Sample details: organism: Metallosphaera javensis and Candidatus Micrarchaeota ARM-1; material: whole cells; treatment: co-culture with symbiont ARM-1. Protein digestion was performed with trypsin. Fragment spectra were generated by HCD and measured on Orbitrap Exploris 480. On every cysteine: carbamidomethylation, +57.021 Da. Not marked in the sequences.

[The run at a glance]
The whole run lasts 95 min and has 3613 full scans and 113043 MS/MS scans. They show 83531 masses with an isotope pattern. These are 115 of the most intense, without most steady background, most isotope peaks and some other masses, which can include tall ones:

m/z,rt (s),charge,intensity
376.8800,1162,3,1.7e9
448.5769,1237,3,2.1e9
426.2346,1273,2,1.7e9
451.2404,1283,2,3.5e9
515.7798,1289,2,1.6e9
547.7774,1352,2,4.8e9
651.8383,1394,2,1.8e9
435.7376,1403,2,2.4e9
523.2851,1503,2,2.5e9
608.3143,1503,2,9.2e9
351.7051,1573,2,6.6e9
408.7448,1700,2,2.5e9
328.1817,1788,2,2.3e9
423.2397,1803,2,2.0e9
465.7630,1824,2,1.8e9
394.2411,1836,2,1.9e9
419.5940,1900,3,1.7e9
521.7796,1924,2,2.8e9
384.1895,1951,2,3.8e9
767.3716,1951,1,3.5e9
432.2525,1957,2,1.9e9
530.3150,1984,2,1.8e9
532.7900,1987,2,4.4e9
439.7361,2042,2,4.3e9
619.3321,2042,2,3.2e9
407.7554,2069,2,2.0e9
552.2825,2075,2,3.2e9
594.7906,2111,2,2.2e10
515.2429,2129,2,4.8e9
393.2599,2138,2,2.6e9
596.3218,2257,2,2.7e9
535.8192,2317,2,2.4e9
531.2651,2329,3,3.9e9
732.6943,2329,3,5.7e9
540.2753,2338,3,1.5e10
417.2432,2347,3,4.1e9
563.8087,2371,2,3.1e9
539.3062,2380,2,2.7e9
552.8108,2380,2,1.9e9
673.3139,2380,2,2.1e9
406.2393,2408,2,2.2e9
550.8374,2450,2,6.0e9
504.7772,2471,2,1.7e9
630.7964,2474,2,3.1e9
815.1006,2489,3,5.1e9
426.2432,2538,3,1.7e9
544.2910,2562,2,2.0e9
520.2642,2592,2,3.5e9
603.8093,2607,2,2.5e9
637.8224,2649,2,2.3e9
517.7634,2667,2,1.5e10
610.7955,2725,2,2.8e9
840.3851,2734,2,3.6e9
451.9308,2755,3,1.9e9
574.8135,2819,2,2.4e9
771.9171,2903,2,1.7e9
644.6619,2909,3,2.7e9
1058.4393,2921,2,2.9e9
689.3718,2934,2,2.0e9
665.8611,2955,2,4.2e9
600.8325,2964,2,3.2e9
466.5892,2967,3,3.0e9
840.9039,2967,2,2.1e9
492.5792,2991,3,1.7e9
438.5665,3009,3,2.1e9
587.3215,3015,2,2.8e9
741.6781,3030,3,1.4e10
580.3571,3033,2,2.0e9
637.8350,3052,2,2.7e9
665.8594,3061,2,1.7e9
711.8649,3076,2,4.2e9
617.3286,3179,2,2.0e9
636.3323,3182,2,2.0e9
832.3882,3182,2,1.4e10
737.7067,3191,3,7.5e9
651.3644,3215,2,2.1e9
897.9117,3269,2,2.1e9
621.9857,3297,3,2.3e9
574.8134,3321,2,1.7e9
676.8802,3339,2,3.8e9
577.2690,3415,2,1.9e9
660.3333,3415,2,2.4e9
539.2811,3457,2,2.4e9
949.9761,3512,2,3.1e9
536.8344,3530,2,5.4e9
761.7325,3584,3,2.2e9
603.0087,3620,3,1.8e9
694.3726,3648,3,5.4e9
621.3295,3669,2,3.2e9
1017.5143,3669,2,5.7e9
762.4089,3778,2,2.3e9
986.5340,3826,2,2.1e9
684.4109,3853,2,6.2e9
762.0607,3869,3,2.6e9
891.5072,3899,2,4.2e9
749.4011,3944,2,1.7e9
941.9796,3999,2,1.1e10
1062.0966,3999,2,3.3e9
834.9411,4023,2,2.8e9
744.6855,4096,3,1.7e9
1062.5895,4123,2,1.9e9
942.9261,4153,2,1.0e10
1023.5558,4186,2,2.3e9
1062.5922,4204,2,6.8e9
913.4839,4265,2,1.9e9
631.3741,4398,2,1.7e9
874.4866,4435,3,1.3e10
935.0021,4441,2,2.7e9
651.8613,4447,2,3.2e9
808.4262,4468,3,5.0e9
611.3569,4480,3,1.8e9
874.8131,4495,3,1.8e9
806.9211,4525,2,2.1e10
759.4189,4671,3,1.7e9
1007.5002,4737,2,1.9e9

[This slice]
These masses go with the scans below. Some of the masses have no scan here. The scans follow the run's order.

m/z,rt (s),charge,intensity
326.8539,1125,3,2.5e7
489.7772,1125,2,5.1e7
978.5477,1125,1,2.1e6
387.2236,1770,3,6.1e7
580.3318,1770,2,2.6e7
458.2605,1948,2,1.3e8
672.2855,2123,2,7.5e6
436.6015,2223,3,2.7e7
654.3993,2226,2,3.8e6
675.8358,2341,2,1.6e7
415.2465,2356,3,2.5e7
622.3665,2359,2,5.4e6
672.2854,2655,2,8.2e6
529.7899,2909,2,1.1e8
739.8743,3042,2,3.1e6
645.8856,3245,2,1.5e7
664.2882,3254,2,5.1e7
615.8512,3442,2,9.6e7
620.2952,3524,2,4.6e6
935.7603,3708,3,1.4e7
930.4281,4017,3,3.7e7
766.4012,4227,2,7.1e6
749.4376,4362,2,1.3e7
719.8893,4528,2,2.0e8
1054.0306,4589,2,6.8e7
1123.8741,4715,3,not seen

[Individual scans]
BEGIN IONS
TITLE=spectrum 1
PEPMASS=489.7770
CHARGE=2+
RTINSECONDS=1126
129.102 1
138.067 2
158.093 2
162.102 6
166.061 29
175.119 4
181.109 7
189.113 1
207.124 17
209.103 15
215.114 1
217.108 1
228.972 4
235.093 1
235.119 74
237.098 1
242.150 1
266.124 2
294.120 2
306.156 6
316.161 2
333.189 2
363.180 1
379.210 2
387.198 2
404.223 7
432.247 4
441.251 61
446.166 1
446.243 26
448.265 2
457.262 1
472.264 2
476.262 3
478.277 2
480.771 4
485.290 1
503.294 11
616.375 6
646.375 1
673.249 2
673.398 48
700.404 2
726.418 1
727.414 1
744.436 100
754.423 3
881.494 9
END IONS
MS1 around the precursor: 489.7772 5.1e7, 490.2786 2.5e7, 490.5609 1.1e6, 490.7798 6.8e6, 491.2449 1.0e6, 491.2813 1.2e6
Explained peaks:
mz,ion
175.119,y1 +R
333.189,y3 +TG
404.223,y4 +A
503.294,y5 +V
616.375,y6 +L
673.398,y7 +G
744.436,y8 +A
881.494,y9 +H
441.251,y9^2+
235.119,b2 +PH
306.156,b3 +A
363.180,b4 +G
476.262,b5 +L
158.093,y1-NH3
215.114,y2-NH3
316.161,y3-NH3
387.198,y4-NH3
726.418,y8-H2O
727.414,y8-NH3
432.247,y9-H2O^2+
217.108,b2-H2O
207.124,a2
448.265,a5
480.771,parent-H2O^2+
181.109,int. HA-CO
209.103,int. HA
242.150,int. AGL
266.124,int. HAG
379.210,int. HAGL
Candidate: PHAGLVATGR (prob. 99%)

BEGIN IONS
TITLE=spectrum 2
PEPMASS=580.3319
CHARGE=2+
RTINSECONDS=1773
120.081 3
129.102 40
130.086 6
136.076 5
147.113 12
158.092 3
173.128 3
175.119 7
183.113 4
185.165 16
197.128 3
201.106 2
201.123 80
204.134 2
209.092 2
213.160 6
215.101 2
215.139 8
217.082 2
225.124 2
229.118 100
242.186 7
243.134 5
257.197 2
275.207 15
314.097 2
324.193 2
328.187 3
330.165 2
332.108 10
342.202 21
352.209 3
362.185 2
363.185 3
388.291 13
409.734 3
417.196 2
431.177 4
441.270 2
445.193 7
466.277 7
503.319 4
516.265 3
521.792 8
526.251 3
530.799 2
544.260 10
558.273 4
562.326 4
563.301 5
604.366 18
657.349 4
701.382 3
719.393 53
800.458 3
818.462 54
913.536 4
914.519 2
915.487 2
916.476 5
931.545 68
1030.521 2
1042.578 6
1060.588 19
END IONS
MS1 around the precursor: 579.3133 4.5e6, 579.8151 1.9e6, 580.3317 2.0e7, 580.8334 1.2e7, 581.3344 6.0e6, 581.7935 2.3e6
Explained peaks:
mz,ion
147.113,y1 +K
275.207,y2 +K
388.291,y3 +L
503.319,y4 +D
604.366,y5 +T
719.393,y6 +D
818.462,y7 +V
409.734,y7^2+
931.545,y8 +L
466.277,y8^2+
1060.588,y9 +E
530.799,y9^2+
229.118,b2 +VE
342.202,b3 +L
441.270,b4 +V
657.349,b6 +DT
129.102,y1-H2O
130.086,y1-NH3
257.197,y2-H2O
701.382,y6-H2O
800.458,y7-H2O
913.536,y8-H2O
914.519,y8-NH3
1042.578,y9-H2O
521.792,y9-H2O^2+
324.193,b3-H2O
201.123,a2
185.165,int. LV-CO
213.160,int. LV
215.101,int. VD
215.139,int. EL-CO
217.082,int. DT
225.124,int. EL-H2O
242.186,int. LK
243.134,int. EL
314.097,int. DTD-H2O
328.187,int. LVD
330.165,int. TDL
332.108,int. DTD
431.177,int. VDTD
445.193,int. DTDL
Candidate: VELVDTDLKK (prob. 99%)

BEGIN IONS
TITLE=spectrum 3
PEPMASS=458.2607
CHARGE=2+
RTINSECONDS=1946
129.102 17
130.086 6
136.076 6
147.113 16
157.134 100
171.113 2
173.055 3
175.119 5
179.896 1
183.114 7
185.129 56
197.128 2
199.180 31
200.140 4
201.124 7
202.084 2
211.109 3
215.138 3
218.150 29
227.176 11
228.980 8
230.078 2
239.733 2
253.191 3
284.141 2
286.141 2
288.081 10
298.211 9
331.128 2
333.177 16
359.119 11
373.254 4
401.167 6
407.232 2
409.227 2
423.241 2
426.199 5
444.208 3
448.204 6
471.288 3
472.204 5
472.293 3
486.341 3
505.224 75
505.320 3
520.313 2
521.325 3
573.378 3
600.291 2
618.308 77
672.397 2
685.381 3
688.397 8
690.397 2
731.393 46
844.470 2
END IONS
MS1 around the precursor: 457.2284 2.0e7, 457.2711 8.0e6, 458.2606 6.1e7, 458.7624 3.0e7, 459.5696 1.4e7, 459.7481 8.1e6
Explained peaks:
mz,ion
147.113,y1 +K
218.150,y2 +A
333.177,y3 +D
448.204,y4 +D
505.224,y5 +G
618.308,y6 +I
731.393,y7 +I
844.470,y8 +L
185.129,b2 +AL
298.211,b3 +I
129.102,y1-H2O
130.086,y1-NH3
200.140,y2-H2O
201.124,y2-NH3
157.134,a2
171.113,int. IG
173.055,int. GD
199.180,int. LI-CO
227.176,int. LI
286.141,int. IGD
288.081,int. GDD
359.119,int. GDDA
401.167,int. IGDD
Candidate: ALIIGDDAK (prob. 99%)

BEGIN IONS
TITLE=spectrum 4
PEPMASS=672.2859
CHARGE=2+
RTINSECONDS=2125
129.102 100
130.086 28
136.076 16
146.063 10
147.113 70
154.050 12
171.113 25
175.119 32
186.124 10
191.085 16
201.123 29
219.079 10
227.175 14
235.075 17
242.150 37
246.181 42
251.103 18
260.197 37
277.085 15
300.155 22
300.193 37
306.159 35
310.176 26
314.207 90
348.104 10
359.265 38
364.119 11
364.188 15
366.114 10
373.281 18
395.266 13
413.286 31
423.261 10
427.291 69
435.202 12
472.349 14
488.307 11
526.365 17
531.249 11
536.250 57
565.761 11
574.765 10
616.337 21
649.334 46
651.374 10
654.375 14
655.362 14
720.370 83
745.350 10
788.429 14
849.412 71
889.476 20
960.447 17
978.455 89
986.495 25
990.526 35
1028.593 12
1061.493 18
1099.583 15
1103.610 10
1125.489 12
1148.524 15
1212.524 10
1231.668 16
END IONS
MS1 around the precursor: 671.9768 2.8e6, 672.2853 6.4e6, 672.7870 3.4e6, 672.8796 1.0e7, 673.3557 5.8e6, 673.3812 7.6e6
Explained peaks:
mz,ion
175.119,y1 +R
306.159,y2 +M
435.202,y3 +E
536.250,y4 +T
649.334,y5 +I
720.370,y6 +A
849.412,y7 +E
978.455,y8 +E
1125.489,y9 +M(ox)
1212.524,y10 +S
219.079,b2 +MS
366.114,b3 +M(ox)
960.447,y8-H2O
1061.493,y9-CH4SO
1148.524,y10-CH4SO
348.104,b3-H2O
191.085,a2
364.119,int. SM(ox)E
Candidate: MSM(ox)EEAITEMR (prob. 90%); or M(ox)SMEEAITEMR (prob. 5%)
Localization is not certain.
Likely also present: IGALTTHYEIVK (2+), giving y1 147.113, b2 171.113, b3 242.150, y2 246.181, y3 359.265, y4 488.307, y5 651.374, y6 788.429, y7 889.476, b9 986.495, y8 990.526, b10 1099.583, y9 1103.610, y11 1231.668

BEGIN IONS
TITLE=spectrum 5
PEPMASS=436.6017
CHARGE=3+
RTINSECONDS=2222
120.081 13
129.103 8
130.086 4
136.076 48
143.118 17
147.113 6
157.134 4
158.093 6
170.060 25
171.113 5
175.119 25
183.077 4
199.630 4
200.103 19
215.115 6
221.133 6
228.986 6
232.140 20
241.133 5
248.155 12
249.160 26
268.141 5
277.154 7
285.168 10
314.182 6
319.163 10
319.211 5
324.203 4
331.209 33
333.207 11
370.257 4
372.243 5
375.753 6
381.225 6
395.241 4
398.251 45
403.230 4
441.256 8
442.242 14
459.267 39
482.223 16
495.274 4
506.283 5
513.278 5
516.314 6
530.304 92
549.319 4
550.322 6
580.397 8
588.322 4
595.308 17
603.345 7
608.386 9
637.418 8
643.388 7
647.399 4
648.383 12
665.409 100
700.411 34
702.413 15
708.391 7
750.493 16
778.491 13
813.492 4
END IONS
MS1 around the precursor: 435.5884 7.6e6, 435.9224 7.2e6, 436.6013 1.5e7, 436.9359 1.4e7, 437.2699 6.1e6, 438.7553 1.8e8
Explained peaks:
mz,ion
175.119,y1 +R
232.140,y2 +G
331.209,y3 +V
459.267,y4 +Q
530.304,y5 +A
643.388,y6 +I
700.411,y7 +G
813.492,y8 +L
285.168,b2 +QR
398.251,b3 +L
199.630,b3^2+
248.155,b4^2+ +P
608.386,b5 +L
665.409,b6 +G
333.207,b6^2+
778.491,b7 +I
158.093,y1-NH3
215.115,y2-NH3
314.182,y3-NH3
441.256,y4-H2O
442.242,y4-NH3
513.278,y5-NH3
268.141,b2-NH3
381.225,b3-NH3
647.399,b6-H2O
648.383,b6-NH3
324.203,b6-H2O^2+
370.257,a3
580.397,a5
637.418,a6
750.493,a7
143.118,int. LG-CO
171.113,int. LG
200.103,int. AQ
Candidate: QRLPLGIAQVGR (prob. 99%)

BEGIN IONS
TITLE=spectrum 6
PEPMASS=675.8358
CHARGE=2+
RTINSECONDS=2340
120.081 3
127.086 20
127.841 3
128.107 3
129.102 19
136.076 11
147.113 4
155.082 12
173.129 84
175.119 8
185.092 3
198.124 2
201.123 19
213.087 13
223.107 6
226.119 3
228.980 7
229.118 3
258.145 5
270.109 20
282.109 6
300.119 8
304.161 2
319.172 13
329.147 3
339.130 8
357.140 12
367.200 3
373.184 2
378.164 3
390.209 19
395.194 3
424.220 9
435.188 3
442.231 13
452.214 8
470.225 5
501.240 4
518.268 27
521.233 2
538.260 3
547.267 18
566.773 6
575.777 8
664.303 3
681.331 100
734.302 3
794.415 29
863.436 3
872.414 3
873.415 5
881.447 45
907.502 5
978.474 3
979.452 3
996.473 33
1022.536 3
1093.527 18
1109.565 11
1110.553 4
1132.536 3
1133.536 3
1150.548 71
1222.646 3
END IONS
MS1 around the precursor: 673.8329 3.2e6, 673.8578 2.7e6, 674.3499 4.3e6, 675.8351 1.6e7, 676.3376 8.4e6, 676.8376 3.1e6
Explained peaks:
mz,ion
175.119,y1 +R
319.172,y3 +GS
390.209,y4 +A
518.268,y5 +Q
681.331,y6 +Y
794.415,y7 +I
881.447,y8 +S
996.473,y9 +D
1093.527,y10 +P
547.267,y10^2+
1150.548,y11 +G
575.777,y11^2+
201.123,b2 +SI
258.145,b3 +G
470.225,b5 +PD
373.184,y4-NH3
501.240,y5-NH3
664.303,y6-NH3
863.436,y8-H2O
979.452,y9-NH3
538.260,y10-H2O^2+
1132.536,y11-H2O
566.773,y11-H2O^2+
452.214,b5-H2O
173.129,a2
442.231,a5
127.086,int. GP-CO
155.082,int. GP
185.092,int. PD-CO
213.087,int. PD
270.109,int. GPD
282.109,int. PDS-H2O
300.119,int. PDS
357.140,int. GPDS
136.076,Y immonium
1133.536,y11-H2O isotope
Candidate: SIGPDSIYQAGSR (prob. 99%)

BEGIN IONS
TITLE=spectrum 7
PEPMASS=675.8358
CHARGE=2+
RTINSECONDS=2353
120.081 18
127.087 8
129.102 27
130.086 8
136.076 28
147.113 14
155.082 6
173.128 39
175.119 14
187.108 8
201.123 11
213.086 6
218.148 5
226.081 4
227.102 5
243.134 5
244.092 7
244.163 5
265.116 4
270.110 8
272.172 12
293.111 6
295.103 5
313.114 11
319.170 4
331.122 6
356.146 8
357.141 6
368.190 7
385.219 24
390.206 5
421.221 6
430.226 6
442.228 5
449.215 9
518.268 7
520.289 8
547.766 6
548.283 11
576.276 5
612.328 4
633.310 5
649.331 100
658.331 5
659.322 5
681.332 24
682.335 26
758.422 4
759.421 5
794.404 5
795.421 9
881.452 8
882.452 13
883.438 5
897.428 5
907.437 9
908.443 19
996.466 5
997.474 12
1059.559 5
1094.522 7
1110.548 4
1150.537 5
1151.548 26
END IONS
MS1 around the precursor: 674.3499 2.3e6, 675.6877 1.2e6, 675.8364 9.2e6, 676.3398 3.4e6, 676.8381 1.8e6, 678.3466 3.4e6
The same precursor as scan 6 and at about the same time. Shared peaks include that scan's y3, y4, y5, y6, y7, y8, y9 and y11.
Explained peaks:
mz,ion
175.119,y1 +R
319.170,y3 +GS
390.206,y4 +A
518.268,y5 +Q
681.332,y6 +Y
794.404,y7 +I
881.452,y8 +S
996.466,y9 +D
1150.537,y11 +GP
201.123,b2 +SI
173.128,a2
270.110,int. GPD
357.141,int. GPDS
136.076,Y immonium
Candidate: SIGPDSIYQAGSR (prob. 99%)

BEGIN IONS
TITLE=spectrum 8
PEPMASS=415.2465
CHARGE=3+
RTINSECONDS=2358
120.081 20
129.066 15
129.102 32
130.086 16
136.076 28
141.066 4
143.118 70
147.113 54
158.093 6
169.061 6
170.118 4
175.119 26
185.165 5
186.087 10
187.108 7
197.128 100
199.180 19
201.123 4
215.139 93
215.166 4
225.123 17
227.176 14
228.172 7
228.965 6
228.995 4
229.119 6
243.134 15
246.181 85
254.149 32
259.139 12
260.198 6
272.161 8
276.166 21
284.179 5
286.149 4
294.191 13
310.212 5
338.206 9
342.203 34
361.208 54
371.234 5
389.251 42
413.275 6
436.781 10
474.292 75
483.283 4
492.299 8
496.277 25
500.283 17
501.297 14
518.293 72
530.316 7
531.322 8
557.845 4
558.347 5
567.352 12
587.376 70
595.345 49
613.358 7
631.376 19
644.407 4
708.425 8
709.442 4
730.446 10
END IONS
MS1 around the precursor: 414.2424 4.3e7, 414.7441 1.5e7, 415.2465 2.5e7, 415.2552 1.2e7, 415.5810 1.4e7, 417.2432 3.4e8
Explained peaks:
mz,ion
175.119,y1 +R
276.166,y2 +T
389.251,y3 +L
518.293,y4 +E
631.376,y5 +I
730.446,y6 +V
436.781,y7^2+ +K(me)
557.845,y9^2+ +LE
243.134,b2 +EL
613.358,b5 +EK(me)V
158.093,y1-NH3
259.139,y2-NH3
500.283,y4-H2O
492.299,y8-H2O^2+
225.123,b2-H2O
496.277,b4-H2O
595.345,b5-H2O
708.425,b6-H2O
215.139,a2
342.203,int. VIE
558.347,y9^2+ isotope
Candidate: ELEK(me)VIELTR (prob. 85%)

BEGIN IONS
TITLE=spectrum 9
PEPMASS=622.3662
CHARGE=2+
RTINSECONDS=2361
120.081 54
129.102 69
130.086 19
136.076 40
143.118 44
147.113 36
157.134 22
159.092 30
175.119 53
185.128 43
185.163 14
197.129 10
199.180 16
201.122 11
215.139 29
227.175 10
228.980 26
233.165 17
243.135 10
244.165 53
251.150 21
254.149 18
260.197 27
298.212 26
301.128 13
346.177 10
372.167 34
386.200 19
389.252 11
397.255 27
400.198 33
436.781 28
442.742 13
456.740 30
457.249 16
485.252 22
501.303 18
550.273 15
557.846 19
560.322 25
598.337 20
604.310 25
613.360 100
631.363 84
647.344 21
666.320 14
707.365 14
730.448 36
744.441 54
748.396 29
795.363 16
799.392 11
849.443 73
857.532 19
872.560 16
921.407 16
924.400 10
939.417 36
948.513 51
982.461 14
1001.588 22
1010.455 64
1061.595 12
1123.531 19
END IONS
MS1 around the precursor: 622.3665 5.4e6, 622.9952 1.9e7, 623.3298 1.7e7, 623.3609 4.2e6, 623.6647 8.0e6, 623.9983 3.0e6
Explained peaks: no ion series assigned
Candidate: unassigned

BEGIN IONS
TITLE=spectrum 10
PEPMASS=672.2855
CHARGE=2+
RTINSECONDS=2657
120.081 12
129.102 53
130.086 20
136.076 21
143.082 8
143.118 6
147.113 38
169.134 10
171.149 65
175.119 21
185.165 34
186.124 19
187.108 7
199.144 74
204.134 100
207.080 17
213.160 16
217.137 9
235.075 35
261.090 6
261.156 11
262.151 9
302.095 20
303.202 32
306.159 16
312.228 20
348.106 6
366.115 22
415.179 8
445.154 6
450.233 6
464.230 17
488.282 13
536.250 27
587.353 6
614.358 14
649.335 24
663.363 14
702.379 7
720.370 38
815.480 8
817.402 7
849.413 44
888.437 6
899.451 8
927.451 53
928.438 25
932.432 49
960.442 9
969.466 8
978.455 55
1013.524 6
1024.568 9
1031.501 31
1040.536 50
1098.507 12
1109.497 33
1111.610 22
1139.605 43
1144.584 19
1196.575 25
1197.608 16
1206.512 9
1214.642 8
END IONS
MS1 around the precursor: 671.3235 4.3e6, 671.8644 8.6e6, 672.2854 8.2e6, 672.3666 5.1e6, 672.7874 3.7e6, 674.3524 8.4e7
Same precursor as scan 4, but 9 min later. A modification may sit on another residue here, which would move the fragments between the two sites. Recurring here: that scan's b3, y1, y2, y4, y5, y6, y7 and y8.
Explained peaks:
mz,ion
175.119,y1 +R
306.159,y2 +M
536.250,y4 +TE
649.335,y5 +I
720.370,y6 +A
849.413,y7 +E
978.455,y8 +E
1109.497,y9 +M
235.075,b2 +M(ox)S
366.115,b3 +M
960.442,y8-H2O
348.106,b3-H2O
207.080,a2
Candidate: M(ox)SMEEAITEMR (prob. 99%)

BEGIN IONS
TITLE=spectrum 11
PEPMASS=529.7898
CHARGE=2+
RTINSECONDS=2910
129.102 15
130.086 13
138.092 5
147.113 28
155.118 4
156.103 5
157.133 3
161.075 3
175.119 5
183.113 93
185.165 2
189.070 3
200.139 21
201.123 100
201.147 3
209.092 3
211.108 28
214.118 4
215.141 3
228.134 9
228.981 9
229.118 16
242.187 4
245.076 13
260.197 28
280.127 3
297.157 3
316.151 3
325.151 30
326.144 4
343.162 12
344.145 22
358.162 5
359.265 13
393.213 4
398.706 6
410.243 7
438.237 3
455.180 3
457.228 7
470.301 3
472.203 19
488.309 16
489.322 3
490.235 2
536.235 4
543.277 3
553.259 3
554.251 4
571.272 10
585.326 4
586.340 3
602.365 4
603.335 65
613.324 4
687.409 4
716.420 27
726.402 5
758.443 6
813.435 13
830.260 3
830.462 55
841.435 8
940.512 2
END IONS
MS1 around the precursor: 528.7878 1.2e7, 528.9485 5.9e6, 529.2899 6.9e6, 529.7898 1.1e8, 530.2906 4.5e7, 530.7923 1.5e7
Explained peaks:
mz,ion
147.113,y1 +K
260.197,y2 +L
359.265,y3 +V
488.309,y4 +E
603.335,y5 +D
716.420,y6 +I
830.462,y7 +N
229.118,b2 +EV
343.162,b3 +N
571.272,b5 +ID
129.102,y1-H2O
130.086,y1-NH3
242.187,y2-H2O
470.301,y4-H2O
585.326,y5-H2O
813.435,y7-NH3
211.108,b2-H2O
325.151,b3-H2O
438.237,b4-H2O
553.259,b5-H2O
554.251,b5-NH3
201.123,a2
543.277,a5
200.139,int. NI-CO
214.118,int. VN
228.134,int. NI
245.076,int. DE
344.145,int. DEV
358.162,int. IDE
457.228,int. IDEV
472.203,int. NIDE
Candidate: EVNIDEVLK (prob. 99%)

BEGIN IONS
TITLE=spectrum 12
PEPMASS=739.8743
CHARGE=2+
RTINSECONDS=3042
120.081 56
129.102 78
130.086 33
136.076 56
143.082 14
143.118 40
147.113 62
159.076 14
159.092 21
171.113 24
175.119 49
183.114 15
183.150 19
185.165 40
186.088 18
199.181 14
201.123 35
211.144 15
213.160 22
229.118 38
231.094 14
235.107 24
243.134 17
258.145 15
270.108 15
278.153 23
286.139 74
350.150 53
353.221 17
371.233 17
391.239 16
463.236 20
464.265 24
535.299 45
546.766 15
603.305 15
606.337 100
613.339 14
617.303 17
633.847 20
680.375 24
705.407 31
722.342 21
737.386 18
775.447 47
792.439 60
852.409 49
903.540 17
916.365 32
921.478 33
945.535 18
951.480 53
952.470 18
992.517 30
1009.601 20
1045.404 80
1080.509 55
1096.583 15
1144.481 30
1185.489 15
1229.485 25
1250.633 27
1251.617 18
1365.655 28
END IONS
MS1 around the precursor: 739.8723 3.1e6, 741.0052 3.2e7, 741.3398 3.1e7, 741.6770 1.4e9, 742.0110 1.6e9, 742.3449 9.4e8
Explained peaks:
mz,ion
147.113,y1 +K
737.386,y6
852.409,y7 +D
951.480,y8 +V
1080.509,y9 +E
1250.633,y11 +GL
1365.655,y12 +N(deam)
229.118,b2 +IN(deam)
286.139,b3 +G
129.102,y1-H2O
130.086,y1-NH3
617.303,y11-NH3^2+
201.123,a2
258.145,a3
136.076,Y immonium
Candidate: IN(deam)GLEVDEQGYIK (prob. 99%)

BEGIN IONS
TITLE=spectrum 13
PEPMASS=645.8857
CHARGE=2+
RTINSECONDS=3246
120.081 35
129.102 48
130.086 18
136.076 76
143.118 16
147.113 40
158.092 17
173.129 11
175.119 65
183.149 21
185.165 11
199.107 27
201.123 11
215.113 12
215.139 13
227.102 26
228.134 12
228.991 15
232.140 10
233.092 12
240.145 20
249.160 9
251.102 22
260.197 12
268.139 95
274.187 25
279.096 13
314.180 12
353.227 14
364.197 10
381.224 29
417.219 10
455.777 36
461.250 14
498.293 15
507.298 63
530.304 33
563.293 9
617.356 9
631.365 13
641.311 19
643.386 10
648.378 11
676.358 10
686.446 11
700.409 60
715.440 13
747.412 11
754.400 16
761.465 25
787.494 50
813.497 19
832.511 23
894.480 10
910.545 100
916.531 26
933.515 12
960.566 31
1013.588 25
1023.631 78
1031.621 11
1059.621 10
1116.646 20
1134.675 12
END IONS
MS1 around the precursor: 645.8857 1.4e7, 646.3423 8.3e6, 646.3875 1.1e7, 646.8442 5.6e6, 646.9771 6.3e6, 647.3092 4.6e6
Compared with scan 5, this peptide measures about 17.03 Da lighter. The peaks in common include scan 5's y1, y2, y5, y6, y7 and y8. Shifted by that mass: that scan's b2 to 268.139, b3 to 381.224, b6 to 648.378, b7 to 761.465.
Explained peaks:
mz,ion
175.119,y1 +R
232.140,y2 +G
530.304,y5 +AQV
643.386,y6 +I
700.409,y7 +G
813.497,y8 +L
910.545,y9 +P
455.777,y9^2+
1023.631,y10 +L
268.139,b2 +(pyro)-QR
381.224,b3 +L
648.378,b6 +PLG
761.465,b7 +I
832.511,b8 +A
960.566,b9 +Q
1059.621,b10 +V
1116.646,b11 +G
158.092,y1-NH3
215.113,y2-NH3
314.180,y3-NH3
364.197,b3-NH3
461.250,b4-NH3
631.365,b6-NH3
240.145,a2
353.227,a3
228.134,int. QV
Candidate: (pyro)-QRLPLGIAQVGR (prob. 99%)

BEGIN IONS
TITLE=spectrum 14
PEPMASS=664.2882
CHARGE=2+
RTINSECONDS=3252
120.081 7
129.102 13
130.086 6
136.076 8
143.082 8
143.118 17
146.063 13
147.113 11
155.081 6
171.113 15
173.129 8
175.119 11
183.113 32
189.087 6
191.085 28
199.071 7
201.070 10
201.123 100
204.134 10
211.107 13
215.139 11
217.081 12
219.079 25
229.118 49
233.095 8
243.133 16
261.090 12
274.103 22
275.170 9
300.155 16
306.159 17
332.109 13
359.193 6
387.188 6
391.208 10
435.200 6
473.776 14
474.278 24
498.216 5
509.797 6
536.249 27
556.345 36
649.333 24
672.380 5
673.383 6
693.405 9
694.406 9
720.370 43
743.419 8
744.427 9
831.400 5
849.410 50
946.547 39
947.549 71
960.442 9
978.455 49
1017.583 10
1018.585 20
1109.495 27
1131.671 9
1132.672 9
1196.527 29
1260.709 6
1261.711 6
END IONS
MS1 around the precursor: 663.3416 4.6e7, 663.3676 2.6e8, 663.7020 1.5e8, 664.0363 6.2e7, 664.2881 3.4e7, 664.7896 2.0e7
Compared with scan 10, the neutral mass is about 15.99 Da lighter. The peaks in common include that scan's y1, y2, y4, y5, y6, y7, y8 and y9. Shifted by that mass: scan 10's b2 to 219.079.
Explained peaks:
mz,ion
175.119,y1 +R
306.159,y2 +M
435.200,y3 +E
536.249,y4 +T
649.333,y5 +I
720.370,y6 +A
849.410,y7 +E
978.455,y8 +E
1109.495,y9 +M
1196.527,y10 +S
219.079,b2 +MS
831.400,y7-H2O
960.442,y8-H2O
201.070,b2-H2O
332.109,b3-H2O
191.085,a2
Candidate: MSMEEAITEMR (prob. 99%)
Likely also present: EVISEGLELAPGVHPALAGK (3+), giving y1 147.113, y2 204.134, b2 229.118, y3 275.170, y6 556.345, y7 693.405, y10 946.547, y11 1017.583

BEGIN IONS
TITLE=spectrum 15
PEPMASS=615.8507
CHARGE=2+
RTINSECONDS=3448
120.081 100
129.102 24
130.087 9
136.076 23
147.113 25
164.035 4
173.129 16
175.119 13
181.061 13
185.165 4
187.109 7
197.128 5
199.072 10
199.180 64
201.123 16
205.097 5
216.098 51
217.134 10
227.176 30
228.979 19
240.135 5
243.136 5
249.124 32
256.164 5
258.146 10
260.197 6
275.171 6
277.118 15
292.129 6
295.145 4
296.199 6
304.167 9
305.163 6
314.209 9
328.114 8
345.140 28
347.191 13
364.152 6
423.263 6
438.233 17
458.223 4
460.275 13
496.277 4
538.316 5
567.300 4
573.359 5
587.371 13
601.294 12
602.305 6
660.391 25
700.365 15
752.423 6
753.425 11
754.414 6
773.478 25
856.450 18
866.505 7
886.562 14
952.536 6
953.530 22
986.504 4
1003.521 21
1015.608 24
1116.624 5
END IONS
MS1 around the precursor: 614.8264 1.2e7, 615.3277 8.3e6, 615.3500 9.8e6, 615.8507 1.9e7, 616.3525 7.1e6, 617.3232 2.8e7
Explained peaks:
mz,ion
147.113,y1 +K
347.191,y3 +AE
460.275,y4 +L
573.359,y5 +I
660.391,y6 +S
773.478,y7 +L
886.562,y8 +I
1015.608,y9 +E
216.098,b2 +SQ
345.140,b3 +E
458.223,b4 +I
129.102,y1-H2O
130.087,y1-NH3
258.146,y2-H2O
199.072,b2-NH3
328.114,b3-NH3
753.425,b7-H2O
866.505,b8-H2O
296.199,int. ILS-H2O
314.209,int. ILS
Candidate: SQEILSILAEK (prob. 99%)

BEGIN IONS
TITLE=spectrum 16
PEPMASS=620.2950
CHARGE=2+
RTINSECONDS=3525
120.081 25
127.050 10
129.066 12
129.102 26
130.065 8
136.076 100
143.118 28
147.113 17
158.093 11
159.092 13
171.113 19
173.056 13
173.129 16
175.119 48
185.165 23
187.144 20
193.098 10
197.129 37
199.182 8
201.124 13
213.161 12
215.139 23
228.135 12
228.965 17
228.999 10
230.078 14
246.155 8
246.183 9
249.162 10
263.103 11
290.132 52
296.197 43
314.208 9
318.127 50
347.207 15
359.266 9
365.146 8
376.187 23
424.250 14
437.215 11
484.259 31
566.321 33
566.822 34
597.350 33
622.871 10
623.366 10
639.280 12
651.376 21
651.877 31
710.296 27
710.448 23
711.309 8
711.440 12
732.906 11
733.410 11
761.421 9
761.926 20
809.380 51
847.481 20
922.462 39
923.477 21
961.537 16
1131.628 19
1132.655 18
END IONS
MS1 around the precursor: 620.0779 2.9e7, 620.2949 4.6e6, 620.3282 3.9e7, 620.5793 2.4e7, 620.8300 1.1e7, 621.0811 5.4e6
Explained peaks:
mz,ion
175.119,y1 +R
437.215,y3 +FD
639.280,y5 +SD
809.380,y7 +VA
922.462,y8 +I
318.127,b2 +MW
158.093,y1-NH3
290.132,a2
120.081,F immonium
159.092,W immonium
Candidate: MWIVASDFDR (prob. 98%)

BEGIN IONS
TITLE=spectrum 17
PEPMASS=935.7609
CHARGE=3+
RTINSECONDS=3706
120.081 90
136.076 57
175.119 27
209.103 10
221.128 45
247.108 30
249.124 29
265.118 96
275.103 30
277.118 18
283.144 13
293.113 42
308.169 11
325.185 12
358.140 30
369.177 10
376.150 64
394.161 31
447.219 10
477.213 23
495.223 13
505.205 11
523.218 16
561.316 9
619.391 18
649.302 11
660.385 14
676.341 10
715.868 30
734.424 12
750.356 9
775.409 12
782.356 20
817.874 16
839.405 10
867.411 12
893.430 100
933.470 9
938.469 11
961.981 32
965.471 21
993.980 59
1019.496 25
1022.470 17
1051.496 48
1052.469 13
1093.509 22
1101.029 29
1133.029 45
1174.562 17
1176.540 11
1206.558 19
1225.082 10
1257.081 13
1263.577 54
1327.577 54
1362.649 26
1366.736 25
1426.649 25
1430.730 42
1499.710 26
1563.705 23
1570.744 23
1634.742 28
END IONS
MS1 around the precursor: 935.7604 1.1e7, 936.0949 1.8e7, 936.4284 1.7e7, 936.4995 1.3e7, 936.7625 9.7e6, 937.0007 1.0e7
Explained peaks:
mz,ion
175.119,y1 +R
649.302,y5
893.430,y7 +PF
447.219,y7^2+
1022.470,y8 +E
1093.509,y9 +A
1327.577,y11 +SM(ox)
1426.649,y12 +V
1563.705,y13 +H
782.356,y13^2+
1634.742,y14 +A
817.874,y14^2+
867.411,y15^2+ +V
965.471,y17^2+ +PV
993.980,y18^2+ +G
1051.496,y19^2+ +D
1133.029,y20^2+ +Y
1206.558,y21^2+ +F
1257.081,y22^2+ +T
293.113,b2 +EY
394.161,b3 +T
1176.540,y10-CH4SO
1263.577,y11-CH4SO
1362.649,y12-CH4SO
1499.710,y13-CH4SO
750.356,y13-CH4SO^2+
1570.744,y14-CH4SO
933.470,y17-CH4SO^2+
961.981,y18-CH4SO^2+
1019.496,y19-CH4SO^2+
1101.029,y20-CH4SO^2+
1174.562,y21-CH4SO^2+
1225.082,y22-CH4SO^2+
275.103,b2-H2O
376.150,b3-H2O
523.218,b4-H2O
265.118,a2
209.103,int. AH
221.128,int. TF-CO
249.124,int. TF
308.169,int. VAH
369.177,int. DGPV
120.081,F immonium
136.076,Y immonium
Candidate: EYTFYDGPVVAHVSM(ox)AEPFCNSLR (prob. 99%)

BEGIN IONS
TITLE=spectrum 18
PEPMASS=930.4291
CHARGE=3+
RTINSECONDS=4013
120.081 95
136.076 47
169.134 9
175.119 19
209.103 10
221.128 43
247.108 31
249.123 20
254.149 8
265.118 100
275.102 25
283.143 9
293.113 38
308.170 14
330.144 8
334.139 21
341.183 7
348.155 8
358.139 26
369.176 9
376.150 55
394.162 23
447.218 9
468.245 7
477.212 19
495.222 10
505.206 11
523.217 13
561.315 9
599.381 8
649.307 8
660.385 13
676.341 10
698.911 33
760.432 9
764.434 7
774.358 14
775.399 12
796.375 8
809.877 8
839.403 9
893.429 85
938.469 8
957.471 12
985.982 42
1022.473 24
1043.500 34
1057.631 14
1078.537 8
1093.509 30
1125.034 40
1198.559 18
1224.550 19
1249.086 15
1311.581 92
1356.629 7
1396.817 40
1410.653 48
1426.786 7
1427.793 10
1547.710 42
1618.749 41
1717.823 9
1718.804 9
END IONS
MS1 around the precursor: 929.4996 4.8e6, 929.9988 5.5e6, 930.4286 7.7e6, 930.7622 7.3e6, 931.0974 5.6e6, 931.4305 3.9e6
Relative to scan 17, this peptide measures about 16.00 Da lighter. Shared peaks include that scan's b2, b3, y1, y5, y7, y7^2+, y8 and y9. Moved by the same mass, divided by the ion's charge: that scan's y11 to 1311.581, y12 to 1410.653, y13 to 1547.710, y13^2+ to 774.358, y14 to 1618.749.
Explained peaks:
mz,ion
175.119,y1 +R
649.307,y5
796.375,y6 +F
893.429,y7 +P
447.218,y7^2+
1022.473,y8 +E
1093.509,y9 +A
1224.550,y10 +M
1311.581,y11 +S
1410.653,y12 +V
1547.710,y13 +H
774.358,y13^2+
1618.749,y14 +A
809.877,y14^2+
1717.823,y15 +V
957.471,y17^2+ +PV
985.982,y18^2+ +G
1043.500,y19^2+ +D
1125.034,y20^2+ +Y
1198.559,y21^2+ +F
1249.086,y22^2+ +T
293.113,b2 +EY
394.162,b3 +T
275.102,b2-H2O
376.150,b3-H2O
523.217,b4-H2O
265.118,a2
209.103,int. AH
221.128,int. TF-CO
249.123,int. TF
254.149,int. GPV
308.170,int. VAH
369.176,int. DGPV
120.081,F immonium
136.076,Y immonium
Candidate: EYTFYDGPVVAHVSMAEPFCNSLR (prob. 99%)

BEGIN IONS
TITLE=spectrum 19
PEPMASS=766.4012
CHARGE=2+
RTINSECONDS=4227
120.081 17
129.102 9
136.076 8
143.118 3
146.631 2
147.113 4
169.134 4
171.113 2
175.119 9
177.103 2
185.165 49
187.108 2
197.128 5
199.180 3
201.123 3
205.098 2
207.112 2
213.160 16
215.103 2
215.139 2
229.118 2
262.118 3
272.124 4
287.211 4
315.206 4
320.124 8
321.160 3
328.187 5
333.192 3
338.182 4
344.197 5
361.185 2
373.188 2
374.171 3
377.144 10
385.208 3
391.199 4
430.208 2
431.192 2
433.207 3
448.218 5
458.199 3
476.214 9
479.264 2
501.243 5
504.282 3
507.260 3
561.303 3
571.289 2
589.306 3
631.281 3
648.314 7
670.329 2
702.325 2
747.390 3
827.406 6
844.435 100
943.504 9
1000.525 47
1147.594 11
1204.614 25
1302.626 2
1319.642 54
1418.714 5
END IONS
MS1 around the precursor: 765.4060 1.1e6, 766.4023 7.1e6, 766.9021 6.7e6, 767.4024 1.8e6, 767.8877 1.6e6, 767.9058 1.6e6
Explained peaks:
mz,ion
175.119,y1 +R
338.182,y2 +Y
501.243,y3 +Y
648.314,y4 +F
747.390,y5 +V
844.435,y6 +P
943.504,y7 +V
1000.525,y8 +G
1147.594,y9 +F
1204.614,y10 +G
1319.642,y11 +D
1418.714,y12 +V
213.160,b2 +IV
328.187,b3 +D
385.208,b4 +G
321.160,y2-NH3
827.406,y6-NH3
1302.626,y11-NH3
571.289,b6-H2O
185.165,a2
169.134,int. VP-CO
177.103,int. GF-CO
187.108,int. VD-CO
197.128,int. VP
205.098,int. GF
215.103,int. VD
262.118,int. GFG
272.124,int. VDG
320.124,int. DGF
344.197,int. PVF
361.185,int. GFGV
377.144,int. DGFG
507.260,int. PVFY
120.081,F immonium
136.076,Y immonium
Candidate: IVDGFGVPVFYYR (prob. 99%)

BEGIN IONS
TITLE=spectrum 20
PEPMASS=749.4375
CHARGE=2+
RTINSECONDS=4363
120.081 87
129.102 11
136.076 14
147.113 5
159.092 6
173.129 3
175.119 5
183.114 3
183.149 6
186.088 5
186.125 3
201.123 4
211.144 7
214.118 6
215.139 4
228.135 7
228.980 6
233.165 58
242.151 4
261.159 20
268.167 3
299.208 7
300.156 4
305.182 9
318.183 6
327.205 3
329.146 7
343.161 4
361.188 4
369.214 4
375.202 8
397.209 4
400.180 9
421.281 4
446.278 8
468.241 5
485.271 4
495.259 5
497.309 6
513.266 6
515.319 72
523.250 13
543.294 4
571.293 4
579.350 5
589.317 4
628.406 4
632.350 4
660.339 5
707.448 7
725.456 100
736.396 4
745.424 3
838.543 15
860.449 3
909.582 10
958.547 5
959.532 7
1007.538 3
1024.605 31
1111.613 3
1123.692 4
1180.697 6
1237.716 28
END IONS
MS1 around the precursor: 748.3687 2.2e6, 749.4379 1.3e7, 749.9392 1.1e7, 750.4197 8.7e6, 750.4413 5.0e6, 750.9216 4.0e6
Explained peaks:
mz,ion
147.113,y1 +K
305.182,y3 +GT
515.319,y5 +PL
628.406,y6 +L
725.456,y7 +P
838.543,y8 +I
909.582,y9 +A
1024.605,y10 +D
1123.692,y11 +V
1180.697,y12 +G
1237.716,y13 +G
261.159,b2 +FL
318.183,b3 +G
375.202,b4 +G
660.339,b7 +VDA
129.102,y1-H2O
497.309,y5-H2O
707.448,y7-H2O
571.293,b6-H2O
233.165,a2
183.149,int. IP-CO
211.144,int. IP
214.118,int. GGV
228.135,int. LGG
268.167,int. PLG
300.156,int. DAI
327.205,int. LGGV
329.146,int. GGVD
343.161,int. GVDA
369.214,int. PLGT
397.209,int. DAIP
421.281,int. IPLP
579.350,int. PLPLGT
120.081,F immonium
Candidate: FLGGVDAIPLPLGTK (prob. 99%)

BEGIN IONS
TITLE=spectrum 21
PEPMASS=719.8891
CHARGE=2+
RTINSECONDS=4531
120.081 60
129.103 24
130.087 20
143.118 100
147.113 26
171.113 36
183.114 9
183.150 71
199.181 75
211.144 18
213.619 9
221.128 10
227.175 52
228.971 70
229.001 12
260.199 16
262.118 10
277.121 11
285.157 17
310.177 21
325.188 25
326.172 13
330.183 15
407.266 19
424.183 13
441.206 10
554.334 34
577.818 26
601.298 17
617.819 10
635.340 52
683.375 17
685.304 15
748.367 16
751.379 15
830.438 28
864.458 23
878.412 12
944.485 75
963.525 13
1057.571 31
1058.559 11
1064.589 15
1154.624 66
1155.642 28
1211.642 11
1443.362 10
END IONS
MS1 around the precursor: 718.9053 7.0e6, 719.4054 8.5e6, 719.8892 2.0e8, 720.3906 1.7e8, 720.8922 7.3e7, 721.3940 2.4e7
Explained peaks:
mz,ion
147.113,y1 +K
260.199,y2 +L
407.266,y3 +F
554.334,y4 +F
683.375,y5 +E
830.438,y6 +F
944.485,y7 +N
1057.571,y8 +I
1154.624,y9 +P
577.818,y9^2+
171.113,b2 +GL
285.157,b3 +N
129.103,y1-H2O
130.087,y1-NH3
143.118,a2
183.150,int. PI-CO
211.144,int. PI
262.118,int. NF
277.121,int. FE
325.188,int. LNP
601.298,int. PINFE
748.367,int. PINFEF
120.081,F immonium
Candidate: GLNPINFEFFLK (prob. 99%)

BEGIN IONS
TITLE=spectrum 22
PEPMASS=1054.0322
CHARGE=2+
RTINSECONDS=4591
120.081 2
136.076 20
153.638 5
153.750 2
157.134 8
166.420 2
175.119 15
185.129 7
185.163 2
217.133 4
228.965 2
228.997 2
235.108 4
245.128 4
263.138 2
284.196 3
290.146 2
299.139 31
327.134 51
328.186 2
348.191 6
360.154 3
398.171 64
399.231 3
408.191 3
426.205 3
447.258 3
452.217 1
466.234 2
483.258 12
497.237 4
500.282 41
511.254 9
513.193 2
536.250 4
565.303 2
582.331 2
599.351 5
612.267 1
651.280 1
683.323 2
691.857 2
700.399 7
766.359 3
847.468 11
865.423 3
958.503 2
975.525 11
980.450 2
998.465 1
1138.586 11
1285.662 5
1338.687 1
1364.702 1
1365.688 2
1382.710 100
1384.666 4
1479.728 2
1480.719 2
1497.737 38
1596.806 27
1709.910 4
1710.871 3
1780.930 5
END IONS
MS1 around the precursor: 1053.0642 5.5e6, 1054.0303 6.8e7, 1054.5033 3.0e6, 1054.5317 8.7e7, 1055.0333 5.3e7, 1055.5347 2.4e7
Explained peaks:
mz,ion
175.119,y1 +R
290.146,y2 +D
500.282,y4 +PI
599.351,y5 +V
700.399,y6 +T
847.468,y7 +F
975.525,y8 +Q
1138.586,y9 +Y
1285.662,y10 +F
1382.710,y11 +P
691.857,y11^2+
1497.737,y12 +D
1596.806,y13 +V
1780.930,y15 +AI
327.134,b2 +YY
398.171,b3 +A
511.254,b4 +I
483.258,y4-NH3
958.503,y8-NH3
1364.702,y11-H2O
1365.688,y11-NH3
1479.728,y12-H2O
1480.719,y12-NH3
299.139,a2
157.134,int. AI-CO
185.129,int. AI
217.133,int. PF-CO
235.108,int. YA
245.128,int. PF
284.196,int. AIV
328.186,int. IVD
348.191,int. YAI
360.154,int. DPF
408.191,int. PFY
447.258,int. YAIV
536.250,int. PFYQ
683.323,int. PFYQF
120.081,F immonium
136.076,Y immonium
Candidate: YYAIVDPFYQFTVPIDR (prob. 99%)

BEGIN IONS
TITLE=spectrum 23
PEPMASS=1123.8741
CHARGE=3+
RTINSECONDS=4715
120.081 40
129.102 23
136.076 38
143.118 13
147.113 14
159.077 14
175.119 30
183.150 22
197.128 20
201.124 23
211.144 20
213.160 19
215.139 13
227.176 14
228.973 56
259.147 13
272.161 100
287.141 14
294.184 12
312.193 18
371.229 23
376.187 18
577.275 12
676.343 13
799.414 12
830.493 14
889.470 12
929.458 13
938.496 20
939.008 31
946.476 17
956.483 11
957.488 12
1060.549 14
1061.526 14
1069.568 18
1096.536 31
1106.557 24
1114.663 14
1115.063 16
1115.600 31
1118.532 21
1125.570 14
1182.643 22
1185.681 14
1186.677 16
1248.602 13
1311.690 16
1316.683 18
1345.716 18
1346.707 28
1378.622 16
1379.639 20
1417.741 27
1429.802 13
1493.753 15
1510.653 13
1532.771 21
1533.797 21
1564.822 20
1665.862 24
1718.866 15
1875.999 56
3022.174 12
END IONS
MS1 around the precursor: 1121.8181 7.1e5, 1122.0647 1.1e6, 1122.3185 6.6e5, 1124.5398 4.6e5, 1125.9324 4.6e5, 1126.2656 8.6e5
Explained peaks:
mz,ion
175.119,y1 +R
577.275,y4 +LCE
676.343,y5 +V
889.470,y7 +NV
946.476,y8 +G
1118.532,y10 +GN(deam)
1378.622,y12 +ME
956.483,b9
1069.568,b10 +L
1182.643,b11 +I
799.414,b15^2+
1061.526,b19^2+
929.458,y8-NH3
136.076,Y immonium
957.488,b9 isotope
Candidate: RGLGNTVEELIQSAEYVMMEGN(deam)GNVVLCER isolated at M+1 (prob. 90%)

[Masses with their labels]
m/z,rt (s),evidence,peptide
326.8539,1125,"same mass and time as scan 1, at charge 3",PHAGLVATGR
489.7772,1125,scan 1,PHAGLVATGR
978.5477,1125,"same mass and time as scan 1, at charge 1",PHAGLVATGR
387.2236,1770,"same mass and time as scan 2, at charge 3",VELVDTDLKK
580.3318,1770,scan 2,VELVDTDLKK
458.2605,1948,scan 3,ALIIGDDAK
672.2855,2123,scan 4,MSM(ox)EEAITEMR (site uncertain)
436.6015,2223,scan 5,QRLPLGIAQVGR
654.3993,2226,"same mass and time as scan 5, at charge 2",QRLPLGIAQVGR
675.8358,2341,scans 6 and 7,SIGPDSIYQAGSR
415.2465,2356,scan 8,ELEK(me)VIELTR
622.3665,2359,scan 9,no label
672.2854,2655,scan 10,M(ox)SMEEAITEMR
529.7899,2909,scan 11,EVNIDEVLK
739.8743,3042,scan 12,IN(deam)GLEVDEQGYIK
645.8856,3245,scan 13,(pyro)-QRLPLGIAQVGR
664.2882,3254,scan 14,MSMEEAITEMR
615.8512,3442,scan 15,SQEILSILAEK
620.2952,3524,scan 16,MWIVASDFDR
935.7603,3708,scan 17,EYTFYDGPVVAHVSM(ox)AEPFCNSLR
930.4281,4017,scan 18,EYTFYDGPVVAHVSMAEPFCNSLR
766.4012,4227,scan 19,IVDGFGVPVFYYR
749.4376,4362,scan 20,FLGGVDAIPLPLGTK
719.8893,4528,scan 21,GLNPINFEFFLK
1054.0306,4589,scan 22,YYAIVDPFYQFTVPIDR
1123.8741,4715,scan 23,RGLGNTVEELIQSAEYVMMEGN(deam)GNVVLCER isolated at M+1